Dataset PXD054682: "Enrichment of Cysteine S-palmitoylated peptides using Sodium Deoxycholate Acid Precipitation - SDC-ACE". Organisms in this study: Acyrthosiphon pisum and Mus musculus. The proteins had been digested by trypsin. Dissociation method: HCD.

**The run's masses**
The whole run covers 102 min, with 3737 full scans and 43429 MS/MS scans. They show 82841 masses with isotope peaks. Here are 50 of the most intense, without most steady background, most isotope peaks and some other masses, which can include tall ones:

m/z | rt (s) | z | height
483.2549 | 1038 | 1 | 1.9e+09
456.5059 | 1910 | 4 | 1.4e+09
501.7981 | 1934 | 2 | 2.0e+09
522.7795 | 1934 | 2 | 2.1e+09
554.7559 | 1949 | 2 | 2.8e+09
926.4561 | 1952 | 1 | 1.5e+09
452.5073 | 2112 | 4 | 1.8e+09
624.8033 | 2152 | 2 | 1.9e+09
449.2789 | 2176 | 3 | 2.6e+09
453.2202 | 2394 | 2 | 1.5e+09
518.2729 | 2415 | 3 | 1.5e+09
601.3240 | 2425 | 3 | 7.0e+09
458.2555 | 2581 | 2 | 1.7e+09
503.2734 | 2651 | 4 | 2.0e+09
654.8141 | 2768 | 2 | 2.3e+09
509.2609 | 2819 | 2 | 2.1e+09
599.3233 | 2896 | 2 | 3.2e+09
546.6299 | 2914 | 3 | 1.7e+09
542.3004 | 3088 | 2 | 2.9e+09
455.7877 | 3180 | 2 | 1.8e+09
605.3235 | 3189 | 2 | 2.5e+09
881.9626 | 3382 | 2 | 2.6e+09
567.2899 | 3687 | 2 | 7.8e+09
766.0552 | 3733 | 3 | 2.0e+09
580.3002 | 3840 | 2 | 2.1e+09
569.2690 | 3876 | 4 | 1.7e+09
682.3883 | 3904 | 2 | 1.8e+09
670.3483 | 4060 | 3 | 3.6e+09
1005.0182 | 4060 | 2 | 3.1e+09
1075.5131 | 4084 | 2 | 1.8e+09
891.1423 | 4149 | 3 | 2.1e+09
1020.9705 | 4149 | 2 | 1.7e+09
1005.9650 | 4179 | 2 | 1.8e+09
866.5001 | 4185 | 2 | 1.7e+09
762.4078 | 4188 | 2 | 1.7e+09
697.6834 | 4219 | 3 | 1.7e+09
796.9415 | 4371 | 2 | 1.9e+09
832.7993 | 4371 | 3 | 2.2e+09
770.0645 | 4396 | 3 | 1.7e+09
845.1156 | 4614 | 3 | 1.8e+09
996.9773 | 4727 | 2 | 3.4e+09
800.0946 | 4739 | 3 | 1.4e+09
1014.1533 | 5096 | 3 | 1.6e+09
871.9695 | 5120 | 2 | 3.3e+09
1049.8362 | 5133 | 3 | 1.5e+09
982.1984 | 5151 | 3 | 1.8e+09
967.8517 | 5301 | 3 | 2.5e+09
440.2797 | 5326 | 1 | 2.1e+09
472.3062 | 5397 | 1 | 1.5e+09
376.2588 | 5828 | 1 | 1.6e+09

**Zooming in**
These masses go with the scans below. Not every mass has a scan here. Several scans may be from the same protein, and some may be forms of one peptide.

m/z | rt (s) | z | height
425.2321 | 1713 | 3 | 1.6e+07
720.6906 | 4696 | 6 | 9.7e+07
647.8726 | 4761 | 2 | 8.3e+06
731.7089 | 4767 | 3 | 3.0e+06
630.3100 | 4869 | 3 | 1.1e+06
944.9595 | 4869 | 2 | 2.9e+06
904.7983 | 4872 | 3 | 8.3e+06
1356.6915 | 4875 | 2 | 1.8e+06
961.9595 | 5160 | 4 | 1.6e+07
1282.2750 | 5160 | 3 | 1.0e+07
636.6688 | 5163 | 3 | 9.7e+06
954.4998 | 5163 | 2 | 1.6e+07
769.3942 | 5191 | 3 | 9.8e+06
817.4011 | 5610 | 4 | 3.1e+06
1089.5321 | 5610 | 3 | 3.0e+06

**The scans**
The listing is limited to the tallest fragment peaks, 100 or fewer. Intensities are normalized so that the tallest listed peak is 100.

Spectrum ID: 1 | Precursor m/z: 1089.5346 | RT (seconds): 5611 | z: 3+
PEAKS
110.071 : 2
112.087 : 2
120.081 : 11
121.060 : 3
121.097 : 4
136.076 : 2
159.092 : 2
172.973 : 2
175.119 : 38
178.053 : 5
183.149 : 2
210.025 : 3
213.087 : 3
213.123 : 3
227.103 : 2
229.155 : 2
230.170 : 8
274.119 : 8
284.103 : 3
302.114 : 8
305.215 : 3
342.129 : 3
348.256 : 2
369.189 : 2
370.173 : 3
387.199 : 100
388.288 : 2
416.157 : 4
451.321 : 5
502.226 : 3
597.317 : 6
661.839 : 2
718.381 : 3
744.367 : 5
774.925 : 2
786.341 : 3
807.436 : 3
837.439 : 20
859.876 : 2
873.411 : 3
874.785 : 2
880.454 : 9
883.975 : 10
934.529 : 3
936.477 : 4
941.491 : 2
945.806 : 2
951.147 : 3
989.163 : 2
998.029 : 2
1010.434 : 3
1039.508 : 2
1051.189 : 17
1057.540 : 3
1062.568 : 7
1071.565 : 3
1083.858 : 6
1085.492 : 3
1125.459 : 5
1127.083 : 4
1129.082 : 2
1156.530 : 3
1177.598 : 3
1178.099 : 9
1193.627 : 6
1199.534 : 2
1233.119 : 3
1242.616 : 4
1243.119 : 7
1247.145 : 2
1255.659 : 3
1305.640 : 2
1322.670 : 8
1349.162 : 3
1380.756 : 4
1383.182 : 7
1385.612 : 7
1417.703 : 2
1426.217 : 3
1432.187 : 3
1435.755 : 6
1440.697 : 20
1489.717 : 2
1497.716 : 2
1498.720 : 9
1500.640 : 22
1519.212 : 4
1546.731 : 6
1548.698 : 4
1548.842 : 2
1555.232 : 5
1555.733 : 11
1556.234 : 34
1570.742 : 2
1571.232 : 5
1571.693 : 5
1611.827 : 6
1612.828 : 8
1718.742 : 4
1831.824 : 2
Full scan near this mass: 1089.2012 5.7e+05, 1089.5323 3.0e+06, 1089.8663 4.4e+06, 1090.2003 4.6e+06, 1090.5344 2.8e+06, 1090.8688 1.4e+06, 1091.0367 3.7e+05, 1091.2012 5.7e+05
Matched peaks:
- 175.12: y1 +R
- 387.20: y3 +PD
- 502.23: y4 +D
- 934.53: y5 +K[TMTpro]
- 1193.63: y7 +MQ
- 597.32: y7++
- 1322.67: y8 +E
- 661.84: y8++
- 1435.76: y9 +I
- 718.38: y9++
- 1548.84: y10 +L
- 774.93: y10++
- 883.98: y12++ +AF
- 941.49: y13++ +D
- 998.03: y14++ +I
- 1071.57: y15++ +F
- 1129.08: y16++ +D
- 1255.66: y18++ +PR
- 1426.22: y21++ +PDE
- 951.15: y21+++
- 989.16: y22+++ +N
- 1051.19: y23+++ +W
- 302.11: b2 +DW
- 416.16: b3 +N
- 1010.43: b8
- 1125.46: b9 +D
- 1385.61: b11 +FI
- 1500.64: b12 +D
- 786.34: b13++ +A
- 1718.74: b14 +F
- 859.88: b14++
- 1831.82: b15 +L
- 1383.18: b20++
- 1440.70: b21++ +D
- 1546.73: b23++ +PD
- 369.19: y3-H2O
- 370.17: y3-NH3
- 1305.64: y8-NH3
- 1247.15: y18-NH3++
- 1417.70: y21-NH3++
- 284.10: b2-H2O
- 1432.19: b21-NH3++
- 274.12: a2
- 1083.86: prec-NH3+++
- 213.09: internal-PD
- 227.10: internal-EP
- 342.13: internal-PDE
- 744.37: internal-PRDFID
- 807.44: internal-MQK[TMTpro]D
- 112.09: imm(R-NH3)
- 120.08: imm(F)
- 159.09: imm(W)
- 305.22: intact tag
Candidates, best first:
- DWNPDEPRDFIDAFLIEMQK[TMTpro]DPDR, 99%

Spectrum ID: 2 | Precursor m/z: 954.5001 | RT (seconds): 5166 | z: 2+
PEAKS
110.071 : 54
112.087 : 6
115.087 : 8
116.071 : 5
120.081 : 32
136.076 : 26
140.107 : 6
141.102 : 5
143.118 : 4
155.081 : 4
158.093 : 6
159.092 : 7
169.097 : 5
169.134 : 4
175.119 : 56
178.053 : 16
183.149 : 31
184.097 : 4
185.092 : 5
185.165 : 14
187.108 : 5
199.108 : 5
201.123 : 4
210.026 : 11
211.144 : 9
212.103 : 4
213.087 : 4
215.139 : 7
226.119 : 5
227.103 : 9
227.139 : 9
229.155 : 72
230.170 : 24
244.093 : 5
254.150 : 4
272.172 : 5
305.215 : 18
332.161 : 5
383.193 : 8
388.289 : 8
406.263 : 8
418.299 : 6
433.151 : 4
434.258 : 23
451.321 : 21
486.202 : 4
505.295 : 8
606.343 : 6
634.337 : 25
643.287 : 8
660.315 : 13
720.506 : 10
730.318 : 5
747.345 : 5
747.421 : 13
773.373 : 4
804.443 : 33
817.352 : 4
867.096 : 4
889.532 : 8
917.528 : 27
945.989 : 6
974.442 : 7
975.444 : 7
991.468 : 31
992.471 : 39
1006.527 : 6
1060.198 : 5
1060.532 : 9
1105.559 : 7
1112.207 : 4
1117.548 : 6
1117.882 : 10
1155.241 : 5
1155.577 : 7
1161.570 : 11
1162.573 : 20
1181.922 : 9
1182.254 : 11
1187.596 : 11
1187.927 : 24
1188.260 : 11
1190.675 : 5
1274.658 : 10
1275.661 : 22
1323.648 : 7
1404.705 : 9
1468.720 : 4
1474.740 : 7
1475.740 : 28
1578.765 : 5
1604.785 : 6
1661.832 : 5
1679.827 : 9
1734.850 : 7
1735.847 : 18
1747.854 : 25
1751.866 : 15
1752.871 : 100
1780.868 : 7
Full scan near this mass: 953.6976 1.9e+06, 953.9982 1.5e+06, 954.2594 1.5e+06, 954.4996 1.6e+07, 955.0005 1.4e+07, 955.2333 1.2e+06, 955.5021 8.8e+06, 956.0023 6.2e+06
Matched peaks:
- 175.12: y1 +R
- 660.32: y5
- 747.35: y6 +S
- 991.47: y8 +PF
- 1161.57: y10 +GL
- 1274.66: y11 +L
- 1474.74: y13 +AE
- 434.26: b1 +[TMTpro]-E
- 505.30: b2 +A
- 634.34: b3 +E
- 747.42: b4 +L
- 804.44: b5 +G
- 917.53: b6 +L
- 158.09: y1-NH3
- 433.15: y3-NH3
- 643.29: y5-NH3
- 730.32: y6-NH3
- 974.44: y8-NH3
- 406.26: a1
- 606.34: a3
- 889.53: a6
- 945.99: prec-NH3++
- 332.16: internal-PFS
- 486.20: internal-PLC[Carbamidomethyl]D
- 112.09: imm(R-NH3)
- 120.08: imm(F)
- 305.22: intact tag
- 975.44: y8-NH3 M+1
Candidates, best first:
- [TMTpro]-EAELGLPFSPLC[Carbamidomethyl]DR, 99%

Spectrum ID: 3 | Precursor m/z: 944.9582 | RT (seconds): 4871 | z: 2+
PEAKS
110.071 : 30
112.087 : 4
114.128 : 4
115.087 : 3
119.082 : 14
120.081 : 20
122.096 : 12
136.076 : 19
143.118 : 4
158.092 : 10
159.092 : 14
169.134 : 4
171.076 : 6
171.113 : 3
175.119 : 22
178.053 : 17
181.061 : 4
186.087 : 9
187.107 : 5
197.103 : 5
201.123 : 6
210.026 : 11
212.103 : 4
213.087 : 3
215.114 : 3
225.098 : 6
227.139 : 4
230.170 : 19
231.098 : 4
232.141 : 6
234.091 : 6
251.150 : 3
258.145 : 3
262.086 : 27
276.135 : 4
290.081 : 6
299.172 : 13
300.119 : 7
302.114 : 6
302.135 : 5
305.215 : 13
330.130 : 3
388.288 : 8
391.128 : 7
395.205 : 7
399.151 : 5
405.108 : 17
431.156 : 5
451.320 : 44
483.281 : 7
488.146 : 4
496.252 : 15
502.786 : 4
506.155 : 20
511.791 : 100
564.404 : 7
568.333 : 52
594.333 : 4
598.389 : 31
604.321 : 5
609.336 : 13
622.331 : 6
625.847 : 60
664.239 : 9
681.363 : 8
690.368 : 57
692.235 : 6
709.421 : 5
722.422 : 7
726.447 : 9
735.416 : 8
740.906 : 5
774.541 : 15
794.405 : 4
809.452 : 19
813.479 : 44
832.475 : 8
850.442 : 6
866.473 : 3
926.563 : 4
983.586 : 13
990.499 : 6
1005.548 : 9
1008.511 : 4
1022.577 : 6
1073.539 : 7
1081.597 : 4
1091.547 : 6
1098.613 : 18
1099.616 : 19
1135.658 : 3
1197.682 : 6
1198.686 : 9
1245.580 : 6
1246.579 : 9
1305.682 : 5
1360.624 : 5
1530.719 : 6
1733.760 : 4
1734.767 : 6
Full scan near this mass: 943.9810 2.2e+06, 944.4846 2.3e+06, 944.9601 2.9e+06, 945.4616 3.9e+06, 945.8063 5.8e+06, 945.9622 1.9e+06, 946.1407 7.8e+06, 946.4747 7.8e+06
Matched peaks:
- 451.32: y1 +K[TMTpro]
- 598.39: y2 +F
- 726.45: y3 +Q
- 813.48: y4 +S
- 926.56: y5 +I
- 983.59: y6 +G
- 1098.61: y7 +D
- 1197.68: y8 +V
- 262.09: b2 +TC[Carbamidomethyl]
- 391.13: b3 +E
- 506.16: b4 +D
- 692.24: b5 +W
- 709.42: y3-NH3
- 488.15: b4-H2O
- 234.09: a2
- 664.24: a5
- 258.15: internal-GIS
- 405.11: internal-C[Carbamidomethyl]ED
- 431.16: internal-EDW
- 120.08: imm(F)
- 159.09: imm(W)
- 305.22: intact tag
- 1099.62: y7 M+1
Candidates, best first:
- TC[Carbamidomethyl]EDWVDGISQFK[TMTpro], 99%

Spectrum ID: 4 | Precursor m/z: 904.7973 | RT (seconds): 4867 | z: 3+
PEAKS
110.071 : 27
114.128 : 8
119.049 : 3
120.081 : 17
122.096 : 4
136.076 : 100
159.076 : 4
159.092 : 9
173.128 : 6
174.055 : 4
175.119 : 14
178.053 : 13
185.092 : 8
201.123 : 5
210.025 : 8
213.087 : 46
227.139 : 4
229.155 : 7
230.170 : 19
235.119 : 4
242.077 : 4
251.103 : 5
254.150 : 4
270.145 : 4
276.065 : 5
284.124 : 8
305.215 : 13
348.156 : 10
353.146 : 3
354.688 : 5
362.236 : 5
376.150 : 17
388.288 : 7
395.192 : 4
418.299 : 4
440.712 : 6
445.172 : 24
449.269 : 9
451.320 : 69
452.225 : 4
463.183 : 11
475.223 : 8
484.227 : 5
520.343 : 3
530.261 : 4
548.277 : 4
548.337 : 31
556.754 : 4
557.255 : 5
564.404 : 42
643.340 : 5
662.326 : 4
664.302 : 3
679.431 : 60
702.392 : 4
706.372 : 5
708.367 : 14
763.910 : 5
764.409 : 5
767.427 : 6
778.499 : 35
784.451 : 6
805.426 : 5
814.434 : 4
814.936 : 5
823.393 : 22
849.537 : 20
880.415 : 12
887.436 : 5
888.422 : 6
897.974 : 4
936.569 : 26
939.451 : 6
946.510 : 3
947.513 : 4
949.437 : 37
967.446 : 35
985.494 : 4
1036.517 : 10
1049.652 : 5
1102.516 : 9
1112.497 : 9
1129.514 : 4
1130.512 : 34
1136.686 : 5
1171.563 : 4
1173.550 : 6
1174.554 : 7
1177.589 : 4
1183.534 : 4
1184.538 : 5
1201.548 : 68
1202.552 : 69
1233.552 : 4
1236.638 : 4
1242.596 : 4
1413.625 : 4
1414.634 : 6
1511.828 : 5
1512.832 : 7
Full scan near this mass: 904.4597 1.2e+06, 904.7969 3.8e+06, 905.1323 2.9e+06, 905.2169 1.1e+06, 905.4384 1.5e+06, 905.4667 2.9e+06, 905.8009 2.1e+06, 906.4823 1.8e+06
Matched peaks:
- 451.32: y1 +K[TMTpro]
- 564.40: y2 +L
- 679.43: y3 +D
- 778.50: y4 +V
- 849.54: y5 +A
- 936.57: y6 +S
- 1049.65: y7 +L
- 1136.69: y8 +S
- 1511.83: y11 +PDY
- 362.24: b1 +[TMTpro]-G
- 449.27: b2 +S
- 548.34: b3 +V
- 708.37: b4 +C[Carbamidomethyl]
- 823.39: b5 +D
- 880.42: b6 +G
- 967.45: b7 +S
- 1130.51: b8 +Y
- 1201.55: b9 +A
- 1413.63: b11 +PD
- 949.44: b7-H2O
- 1112.50: b8-H2O
- 1183.53: b9-H2O
- 520.34: a3
- 939.45: a7
- 1102.52: a8
- 1173.55: a9
- 159.08: internal-SA
- 173.13: internal-SL-CO
- 185.09: internal-PD-CO
- 201.12: internal-SL
- 213.09: internal-PD
- 251.10: internal-SY
- 276.07: internal-C[Carbamidomethyl]D
- 284.12: internal-APD
- 376.15: internal-PDY
- 463.18: internal-PDYS
- 136.08: imm(Y)
- 305.22: intact tag
- 1174.55: a9 M+1
- 1184.54: b9-H2O M+1
- 1202.55: b9 M+1
- 1414.63: b11 M+1
- 1512.83: y11 M+1
Candidates, best first:
- [TMTpro]-GSVC[Carbamidomethyl]DGSYAPDYSLSAVDLK[TMTpro], 99%

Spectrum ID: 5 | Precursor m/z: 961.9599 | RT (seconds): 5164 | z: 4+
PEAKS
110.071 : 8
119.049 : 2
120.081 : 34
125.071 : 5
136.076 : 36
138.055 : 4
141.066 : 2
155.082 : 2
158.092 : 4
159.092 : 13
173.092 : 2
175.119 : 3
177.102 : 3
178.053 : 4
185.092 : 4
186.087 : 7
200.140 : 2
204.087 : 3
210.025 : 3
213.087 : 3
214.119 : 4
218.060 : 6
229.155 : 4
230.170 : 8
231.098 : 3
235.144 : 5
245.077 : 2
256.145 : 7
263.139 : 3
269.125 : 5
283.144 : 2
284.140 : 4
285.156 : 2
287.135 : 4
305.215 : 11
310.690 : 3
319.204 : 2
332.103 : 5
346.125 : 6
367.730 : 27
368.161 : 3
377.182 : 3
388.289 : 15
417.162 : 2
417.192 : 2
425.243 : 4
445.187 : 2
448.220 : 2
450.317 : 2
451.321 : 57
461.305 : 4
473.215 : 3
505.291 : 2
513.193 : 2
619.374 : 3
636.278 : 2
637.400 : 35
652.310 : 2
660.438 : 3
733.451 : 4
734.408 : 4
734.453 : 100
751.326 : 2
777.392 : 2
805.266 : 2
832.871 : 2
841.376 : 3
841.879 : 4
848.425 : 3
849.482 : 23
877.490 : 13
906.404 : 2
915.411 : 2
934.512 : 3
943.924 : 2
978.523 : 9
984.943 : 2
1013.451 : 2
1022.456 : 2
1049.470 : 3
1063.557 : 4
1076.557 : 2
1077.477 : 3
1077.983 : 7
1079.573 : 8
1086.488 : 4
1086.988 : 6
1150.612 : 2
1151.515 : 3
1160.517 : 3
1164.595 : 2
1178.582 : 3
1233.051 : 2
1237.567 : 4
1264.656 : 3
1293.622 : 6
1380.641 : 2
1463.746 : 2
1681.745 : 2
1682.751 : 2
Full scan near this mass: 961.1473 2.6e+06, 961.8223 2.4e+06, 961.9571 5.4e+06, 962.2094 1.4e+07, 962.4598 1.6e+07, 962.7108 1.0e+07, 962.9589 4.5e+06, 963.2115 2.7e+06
Matched peaks:
- 451.32: y1 +K[TMTpro]
- 637.40: y2 +W
- 319.20: y2++
- 734.45: y3 +P
- 367.73: y3++
- 849.48: y4 +D
- 425.24: y4++
- 978.52: y5 +E
- 1079.57: y6 +T
- 1150.61: y7 +A
- 1264.66: y8 +N
- 218.06: b2 +GC[Carbamidomethyl]
- 332.10: b3 +N
- 445.19: b4 +I
- 877.49: b5 +K[TMTpro]
- 934.51: b6 +G
- 1063.56: b7 +E
- 1178.58: b8 +D
- 1380.64: b10 +DS
- 1681.75: b12 +WD
- 841.38: b12++
- 1022.46: b16++
- 1086.49: b18++ +AG
- 310.69: y2-NH3++
- 832.87: b12-NH3++
- 906.40: b13-NH3++
- 984.94: b15-H2O++
- 1013.45: b16-H2O++
- 1049.47: b17-NH3++
- 1077.48: b18-H2O++
- 1077.98: b18-NH3++
- 1151.52: b19-NH3++
- 1233.05: b20-NH3++
- 417.19: a4
- 155.08: internal-AT-H2O
- 158.09: internal-NA-CO
- 173.09: internal-AT
- 185.09: internal-DP-CO
- 186.09: internal-NA
- 213.09: internal-DP
- 214.12: internal-VN
- 231.10: internal-TE
- 235.14: internal-YV-CO
- 245.08: internal-ED
- 256.15: internal-PW-CO
- 263.14: internal-YV
- 269.13: internal-NAT-H2O
- 284.14: internal-PW
- 285.16: internal-VNA
- 287.14: internal-NAT
- 346.13: internal-TED
- 368.16: internal-GFY
- 377.18: internal-YVN
- 417.16: internal-ATED
- 448.22: internal-YVNA
- 619.37: internal-K[TMTpro]GE
- 660.44: internal-NIK[TMTpro]
- 120.08: imm(F)
- 136.08: imm(Y)
- 159.09: imm(W)
- 305.22: intact tag
- 841.88: b12++ M+1
- 1086.99: b18++ M+1
- 1682.75: b12 M+1
Candidates, best first:
- GC[Carbamidomethyl]NIK[TMTpro]GEDDSWDFGTGAGFYVNATEDPWK[TMTpro], 99%

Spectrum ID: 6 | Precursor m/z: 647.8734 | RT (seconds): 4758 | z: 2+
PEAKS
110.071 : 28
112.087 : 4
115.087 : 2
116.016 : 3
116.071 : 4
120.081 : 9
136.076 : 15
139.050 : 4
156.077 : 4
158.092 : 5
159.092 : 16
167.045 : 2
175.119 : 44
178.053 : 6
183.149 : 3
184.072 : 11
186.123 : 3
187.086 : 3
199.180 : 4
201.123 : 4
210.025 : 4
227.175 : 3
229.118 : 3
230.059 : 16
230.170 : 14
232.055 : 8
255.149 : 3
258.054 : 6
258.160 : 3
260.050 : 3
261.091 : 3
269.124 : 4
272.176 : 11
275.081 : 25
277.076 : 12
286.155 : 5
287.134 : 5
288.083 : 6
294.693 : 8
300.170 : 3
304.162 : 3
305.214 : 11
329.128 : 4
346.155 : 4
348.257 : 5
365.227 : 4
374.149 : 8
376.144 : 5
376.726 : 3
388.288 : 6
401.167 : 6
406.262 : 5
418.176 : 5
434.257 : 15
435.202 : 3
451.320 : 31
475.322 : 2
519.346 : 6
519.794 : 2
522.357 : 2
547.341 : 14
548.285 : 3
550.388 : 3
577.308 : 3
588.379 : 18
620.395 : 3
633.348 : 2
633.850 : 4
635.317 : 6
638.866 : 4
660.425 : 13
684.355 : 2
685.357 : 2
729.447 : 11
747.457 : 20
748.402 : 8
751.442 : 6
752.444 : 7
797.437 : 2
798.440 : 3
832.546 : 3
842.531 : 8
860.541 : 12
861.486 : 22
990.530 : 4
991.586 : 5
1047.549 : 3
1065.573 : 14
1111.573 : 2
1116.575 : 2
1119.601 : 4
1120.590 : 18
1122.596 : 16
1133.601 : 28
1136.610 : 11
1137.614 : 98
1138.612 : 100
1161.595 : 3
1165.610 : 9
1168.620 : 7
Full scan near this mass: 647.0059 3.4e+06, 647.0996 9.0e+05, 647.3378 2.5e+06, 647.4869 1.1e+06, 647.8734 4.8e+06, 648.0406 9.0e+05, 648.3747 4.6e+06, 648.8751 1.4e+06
Matched peaks:
- 175.12: y1 +R
- 304.16: y2 +E
- 435.20: y3 +M
- 548.29: y4 +L
- 635.32: y5 +S
- 748.40: y6 +I
- 861.49: y7 +I
- 434.26: b1 +[TMTpro]-E
- 547.34: b2 +I
- 660.43: b3 +I
- 747.46: b4 +S
- 860.54: b5 +L
- 991.59: b6 +M
- 158.09: y1-NH3
- 286.16: y2-H2O
- 287.13: y2-NH3
- 418.18: y3-NH3
- 729.45: b4-H2O
- 842.53: b5-H2O
- 406.26: a1
- 519.35: a2
- 832.55: a5
- 638.87: prec-H2O++
- 112.09: imm(R-NH3)
- 305.21: intact tag
Candidates, best first:
- [TMTpro]-EIISLMER, 99%

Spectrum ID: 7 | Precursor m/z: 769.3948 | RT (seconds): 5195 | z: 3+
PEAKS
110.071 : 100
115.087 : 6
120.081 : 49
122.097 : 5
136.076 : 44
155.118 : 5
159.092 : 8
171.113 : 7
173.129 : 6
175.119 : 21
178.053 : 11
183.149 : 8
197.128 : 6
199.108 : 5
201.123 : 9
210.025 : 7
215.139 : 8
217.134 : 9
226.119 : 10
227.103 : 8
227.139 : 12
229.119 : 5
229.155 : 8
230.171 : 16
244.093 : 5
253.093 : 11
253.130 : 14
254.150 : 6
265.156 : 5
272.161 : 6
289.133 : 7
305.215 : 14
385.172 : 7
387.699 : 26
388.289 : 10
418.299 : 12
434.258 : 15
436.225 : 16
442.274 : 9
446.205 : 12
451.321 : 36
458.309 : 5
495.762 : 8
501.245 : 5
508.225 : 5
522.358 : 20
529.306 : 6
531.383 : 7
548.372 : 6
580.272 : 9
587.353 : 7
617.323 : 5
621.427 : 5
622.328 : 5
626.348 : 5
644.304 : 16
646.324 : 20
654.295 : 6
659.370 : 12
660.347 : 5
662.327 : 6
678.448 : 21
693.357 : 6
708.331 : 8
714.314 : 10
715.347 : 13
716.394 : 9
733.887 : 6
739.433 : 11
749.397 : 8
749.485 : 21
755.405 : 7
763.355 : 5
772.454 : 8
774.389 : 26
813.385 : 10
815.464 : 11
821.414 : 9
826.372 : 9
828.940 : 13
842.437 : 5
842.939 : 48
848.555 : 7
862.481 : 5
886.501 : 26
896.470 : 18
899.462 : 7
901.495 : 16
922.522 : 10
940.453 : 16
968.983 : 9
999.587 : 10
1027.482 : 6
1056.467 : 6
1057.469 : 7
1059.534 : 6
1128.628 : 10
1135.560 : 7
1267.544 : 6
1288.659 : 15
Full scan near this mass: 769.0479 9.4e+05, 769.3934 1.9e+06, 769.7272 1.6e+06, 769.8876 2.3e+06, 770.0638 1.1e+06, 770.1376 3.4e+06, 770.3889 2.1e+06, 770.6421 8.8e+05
Matched peaks:
- 458.31: y4
- 587.35: y5 +E
- 716.39: y6 +E
- 815.46: y7 +V
- 886.50: y8 +A
- 999.59: y9 +I
- 1128.63: y10 +E
- 1288.66: y11 +C[Carbamidomethyl]
- 442.27: b1 +[TMTpro]-H
- 529.31: b2 +S
- 265.16: b2++
- 660.35: b3 +M
- 774.39: b4 +N
- 387.70: b4++
- 436.23: b5++ +P
- 654.30: b8++ +FC[Carbamidomethyl]E
- 501.25: b6-NH3++
- 110.07: imm(H)
- 120.08: imm(F)
- 305.22: intact tag
Candidates, best first:
- [TMTpro]-HSMNPFC[Carbamidomethyl]EIAVEEAVRL, 99%

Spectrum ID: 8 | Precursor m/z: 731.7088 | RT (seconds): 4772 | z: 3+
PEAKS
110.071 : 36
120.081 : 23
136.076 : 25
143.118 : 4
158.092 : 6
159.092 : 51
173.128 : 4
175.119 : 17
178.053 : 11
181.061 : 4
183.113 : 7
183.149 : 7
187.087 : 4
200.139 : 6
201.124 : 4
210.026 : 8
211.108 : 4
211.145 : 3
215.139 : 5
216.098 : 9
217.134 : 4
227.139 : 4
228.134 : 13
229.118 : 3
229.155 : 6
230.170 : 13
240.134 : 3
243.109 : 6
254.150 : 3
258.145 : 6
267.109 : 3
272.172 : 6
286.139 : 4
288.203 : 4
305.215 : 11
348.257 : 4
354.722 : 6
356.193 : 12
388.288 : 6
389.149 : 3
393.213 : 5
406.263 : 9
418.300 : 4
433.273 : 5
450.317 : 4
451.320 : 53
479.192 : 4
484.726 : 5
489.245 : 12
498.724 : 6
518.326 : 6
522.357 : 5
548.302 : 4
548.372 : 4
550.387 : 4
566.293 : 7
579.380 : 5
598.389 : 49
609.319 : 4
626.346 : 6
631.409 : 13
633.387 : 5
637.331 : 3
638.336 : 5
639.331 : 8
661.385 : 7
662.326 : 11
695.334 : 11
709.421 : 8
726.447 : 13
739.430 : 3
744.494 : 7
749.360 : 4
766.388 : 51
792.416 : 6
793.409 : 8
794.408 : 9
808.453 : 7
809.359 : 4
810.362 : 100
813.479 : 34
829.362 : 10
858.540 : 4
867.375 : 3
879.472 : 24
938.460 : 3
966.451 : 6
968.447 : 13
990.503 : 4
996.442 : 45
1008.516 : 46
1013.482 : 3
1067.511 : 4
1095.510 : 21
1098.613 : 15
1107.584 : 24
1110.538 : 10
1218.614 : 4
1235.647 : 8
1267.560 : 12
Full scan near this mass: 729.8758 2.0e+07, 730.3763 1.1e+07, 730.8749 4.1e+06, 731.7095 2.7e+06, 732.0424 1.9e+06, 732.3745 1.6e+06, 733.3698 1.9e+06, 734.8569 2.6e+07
Compared with scan 3, the neutral mass is about 304.20 Da heavier. Shared peaks include scan 3's y1, y2, y3, y4 and y7. Moved by the same mass: scan 3's b2 to 566.29, b3 to 695.33, b4 to 810.36, b5 to 996.44.
Matched peaks:
- 451.32: y1 +K[TMTpro]
- 598.39: y2 +F
- 726.45: y3 +Q
- 813.48: y4 +S
- 1098.61: y7 +DGI
- 406.26: b1 +[TMTpro]-T
- 566.29: b2 +C[Carbamidomethyl]
- 695.33: b3 +E
- 810.36: b4 +D
- 996.44: b5 +W
- 1095.51: b6 +V
- 1267.56: b8 +DG
- 709.42: y3-NH3
- 968.45: a5
- 1067.51: a6
- 240.13: internal-GIS-H2O
- 258.15: internal-GIS
- 286.14: internal-DGI
- 120.08: imm(F)
- 159.09: imm(W)
- 305.22: intact tag
Candidates, best first:
- [TMTpro]-TC[Carbamidomethyl]EDWVDGISQFK[TMTpro], 99%

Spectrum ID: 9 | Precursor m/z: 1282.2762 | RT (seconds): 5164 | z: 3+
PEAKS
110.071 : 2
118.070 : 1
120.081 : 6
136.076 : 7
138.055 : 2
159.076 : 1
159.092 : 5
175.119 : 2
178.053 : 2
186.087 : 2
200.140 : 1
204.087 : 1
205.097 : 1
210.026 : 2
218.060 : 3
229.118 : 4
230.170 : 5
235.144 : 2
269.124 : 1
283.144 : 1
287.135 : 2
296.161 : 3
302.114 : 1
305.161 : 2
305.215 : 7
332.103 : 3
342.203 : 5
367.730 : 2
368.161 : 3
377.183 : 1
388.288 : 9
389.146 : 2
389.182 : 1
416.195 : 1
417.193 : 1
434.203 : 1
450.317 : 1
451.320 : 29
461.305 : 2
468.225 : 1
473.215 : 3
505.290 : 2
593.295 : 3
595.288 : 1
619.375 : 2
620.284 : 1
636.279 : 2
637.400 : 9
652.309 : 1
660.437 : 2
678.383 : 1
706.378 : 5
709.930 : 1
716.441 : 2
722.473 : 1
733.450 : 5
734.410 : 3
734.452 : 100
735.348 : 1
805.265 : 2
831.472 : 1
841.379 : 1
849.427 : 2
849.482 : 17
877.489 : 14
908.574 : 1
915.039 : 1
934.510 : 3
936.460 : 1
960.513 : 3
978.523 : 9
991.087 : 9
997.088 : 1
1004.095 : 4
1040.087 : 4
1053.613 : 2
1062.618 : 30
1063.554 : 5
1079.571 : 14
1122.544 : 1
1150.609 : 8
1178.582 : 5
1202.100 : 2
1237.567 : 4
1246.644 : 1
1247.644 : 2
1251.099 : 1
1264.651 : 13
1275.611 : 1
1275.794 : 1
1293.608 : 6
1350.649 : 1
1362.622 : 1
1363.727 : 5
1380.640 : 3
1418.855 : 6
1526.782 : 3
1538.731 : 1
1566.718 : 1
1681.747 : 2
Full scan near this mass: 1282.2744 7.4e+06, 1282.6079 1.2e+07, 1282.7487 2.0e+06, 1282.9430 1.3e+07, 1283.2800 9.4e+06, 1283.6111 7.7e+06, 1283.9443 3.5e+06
Same neutral mass as scan 5, at another charge and at about the same time. Shared peaks include that scan's y2, y3, y3++, y4, y5, y6, y7 and y8.
Matched peaks:
- 451.32: y1 +K[TMTpro]
- 637.40: y2 +W
- 734.45: y3 +P
- 367.73: y3++
- 849.48: y4 +D
- 978.52: y5 +E
- 1079.57: y6 +T
- 1150.61: y7 +A
- 1264.65: y8 +N
- 1363.73: y9 +V
- 1526.78: y10 +Y
- 218.06: b2 +GC[Carbamidomethyl]
- 332.10: b3 +N
- 877.49: b5 +IK[TMTpro]
- 934.51: b6 +G
- 1063.55: b7 +E
- 1178.58: b8 +D
- 1293.61: b9 +D
- 1380.64: b10 +S
- 1566.72: b11 +W
- 1681.75: b12 +D
- 841.38: b12++
- 716.44: y3-H2O
- 831.47: y4-H2O
- 960.51: y5-H2O
- 1246.64: y8-H2O
- 1362.62: b10-H2O
- 1538.73: a11
- 159.08: internal-GT
- 186.09: internal-NA
- 205.10: internal-FG
- 269.12: internal-NAT-H2O
- 287.14: internal-NAT
- 302.11: internal-WD
- 368.16: internal-GFY
- 377.18: internal-YVN
- 389.15: internal-DSW
- 619.38: internal-K[TMTpro]GE
- 660.44: internal-NIK[TMTpro]
- 120.08: imm(F)
- 136.08: imm(Y)
- 159.09: imm(W)
- 305.22: intact tag
- 1247.64: y8-H2O M+1
Candidates, best first:
- GC[Carbamidomethyl]NIK[TMTpro]GEDDSWDFGTGAGFYVNATEDPWK[TMTpro], 99%

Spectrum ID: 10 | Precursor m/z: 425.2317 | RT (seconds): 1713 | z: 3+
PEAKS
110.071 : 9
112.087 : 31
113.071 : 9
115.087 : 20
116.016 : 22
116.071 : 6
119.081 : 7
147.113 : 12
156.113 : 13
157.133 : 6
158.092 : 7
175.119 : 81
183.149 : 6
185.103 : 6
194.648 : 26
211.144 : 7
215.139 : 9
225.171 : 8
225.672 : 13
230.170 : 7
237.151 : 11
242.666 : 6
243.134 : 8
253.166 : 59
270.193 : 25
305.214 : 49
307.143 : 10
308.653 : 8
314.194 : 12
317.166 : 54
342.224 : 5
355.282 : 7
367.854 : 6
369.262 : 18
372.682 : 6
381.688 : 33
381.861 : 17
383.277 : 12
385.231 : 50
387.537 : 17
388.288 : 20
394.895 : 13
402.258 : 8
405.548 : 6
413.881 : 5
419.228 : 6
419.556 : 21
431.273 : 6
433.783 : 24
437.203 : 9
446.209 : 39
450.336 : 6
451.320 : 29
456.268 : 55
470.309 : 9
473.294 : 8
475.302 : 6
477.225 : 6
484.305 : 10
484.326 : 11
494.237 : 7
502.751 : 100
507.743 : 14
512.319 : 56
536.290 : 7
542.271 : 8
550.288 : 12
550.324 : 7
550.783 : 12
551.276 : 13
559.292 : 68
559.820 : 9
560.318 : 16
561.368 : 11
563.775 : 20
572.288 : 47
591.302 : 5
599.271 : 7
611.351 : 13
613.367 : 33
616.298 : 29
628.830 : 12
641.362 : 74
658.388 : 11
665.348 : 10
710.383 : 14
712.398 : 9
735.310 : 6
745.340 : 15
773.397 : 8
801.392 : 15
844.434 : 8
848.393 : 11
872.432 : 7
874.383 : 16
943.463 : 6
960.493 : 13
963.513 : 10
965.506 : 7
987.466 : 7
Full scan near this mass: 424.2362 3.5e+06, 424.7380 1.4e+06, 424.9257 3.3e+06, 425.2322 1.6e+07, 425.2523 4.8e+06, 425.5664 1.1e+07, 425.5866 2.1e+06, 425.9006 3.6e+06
Matched peaks:
- 175.12: y1 +R
- 402.26: y3 +AR
- 473.29: y4 +A
- 237.15: y4++
- 317.17: y5++ +C[Carbamidomethyl]
- 381.69: y6++ +E
- 446.21: y7++ +E
- 502.75: y8++ +I
- 387.54: y9+++ +R
- 270.19: b2 +LR
- 383.28: b3 +I
- 512.32: b4 +E
- 641.36: b5 +E
- 801.39: b6 +C[Carbamidomethyl]
- 872.43: b7 +A
- 943.46: b8 +A
- 550.29: b9++ +R
- 158.09: y1-NH3
- 314.19: y2-NH3
- 385.23: y3-NH3
- 456.27: y4-NH3
- 616.30: y5-NH3
- 308.65: y5-NH3++
- 745.34: y6-NH3
- 372.68: y6-H2O++
- 874.38: y7-NH3
- 437.20: y7-H2O++
- 987.47: y8-NH3
- 494.24: y8-NH3++
- 572.29: y9-NH3++
- 253.17: b2-NH3
- 355.28: a3
- 484.33: a4
- 613.37: a5
- 773.40: a6
- 844.43: a7
- 419.23: prec-H2O+++
- 419.56: prec-NH3+++
- 215.14: internal-IE-CO
- 243.13: internal-IE
- 112.09: imm(R-NH3)
Candidates, best first:
- LRIEEC[Carbamidomethyl]AARR, 99%

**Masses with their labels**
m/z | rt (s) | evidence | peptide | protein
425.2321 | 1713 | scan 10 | LRIEEC[Carbamidomethyl]AARR | Mmut
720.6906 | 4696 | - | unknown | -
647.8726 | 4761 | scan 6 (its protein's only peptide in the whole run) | [TMTpro]-EIISLMER | Ripk1 (rests on one peptide)
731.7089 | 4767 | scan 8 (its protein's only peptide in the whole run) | [TMTpro]-TC[Carbamidomethyl]EDWVDGISQFK[TMTpro] | Bphl (rests on one peptide)
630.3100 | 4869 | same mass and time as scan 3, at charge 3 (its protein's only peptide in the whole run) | TC[Carbamidomethyl]EDWVDGISQFK[TMTpro] | Bphl (rests on one peptide)
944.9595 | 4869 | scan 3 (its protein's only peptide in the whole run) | TC[Carbamidomethyl]EDWVDGISQFK[TMTpro] | Bphl (rests on one peptide)
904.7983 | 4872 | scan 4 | [TMTpro]-GSVC[Carbamidomethyl]DGSYAPDYSLSAVDLK[TMTpro] | Pde1a
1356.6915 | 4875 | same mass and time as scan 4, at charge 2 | [TMTpro]-GSVC[Carbamidomethyl]DGSYAPDYSLSAVDLK[TMTpro] | Pde1a
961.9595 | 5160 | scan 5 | GC[Carbamidomethyl]NIK[TMTpro]GEDDSWDFGTGAGFYVNATEDPWK[TMTpro] | Esd
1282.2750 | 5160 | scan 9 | GC[Carbamidomethyl]NIK[TMTpro]GEDDSWDFGTGAGFYVNATEDPWK[TMTpro] | Esd
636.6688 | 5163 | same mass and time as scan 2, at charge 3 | [TMTpro]-EAELGLPFSPLC[Carbamidomethyl]DR | Pde1a (or a close relative)
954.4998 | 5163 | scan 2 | [TMTpro]-EAELGLPFSPLC[Carbamidomethyl]DR | Pde1a (or a close relative)
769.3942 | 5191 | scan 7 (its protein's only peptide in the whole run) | [TMTpro]-HSMNPFC[Carbamidomethyl]EIAVEEAVRL | Etfb (rests on one peptide)
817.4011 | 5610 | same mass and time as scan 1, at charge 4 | DWNPDEPRDFIDAFLIEMQK[TMTpro]DPDR | Cyp2j5
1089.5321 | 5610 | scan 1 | DWNPDEPRDFIDAFLIEMQK[TMTpro]DPDR | Cyp2j5

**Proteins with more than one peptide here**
- Scans 2 and 4: 2 peptides of Dual specificity calcium/calmodulin-dependent 3',5'-cyclic nucleotide phosphodiesterase 1A (Pde1a, Q61481). These scans cover residues 395-408 and 479-498 of its 545 residues. 1 of the peptides could also come from a close relative.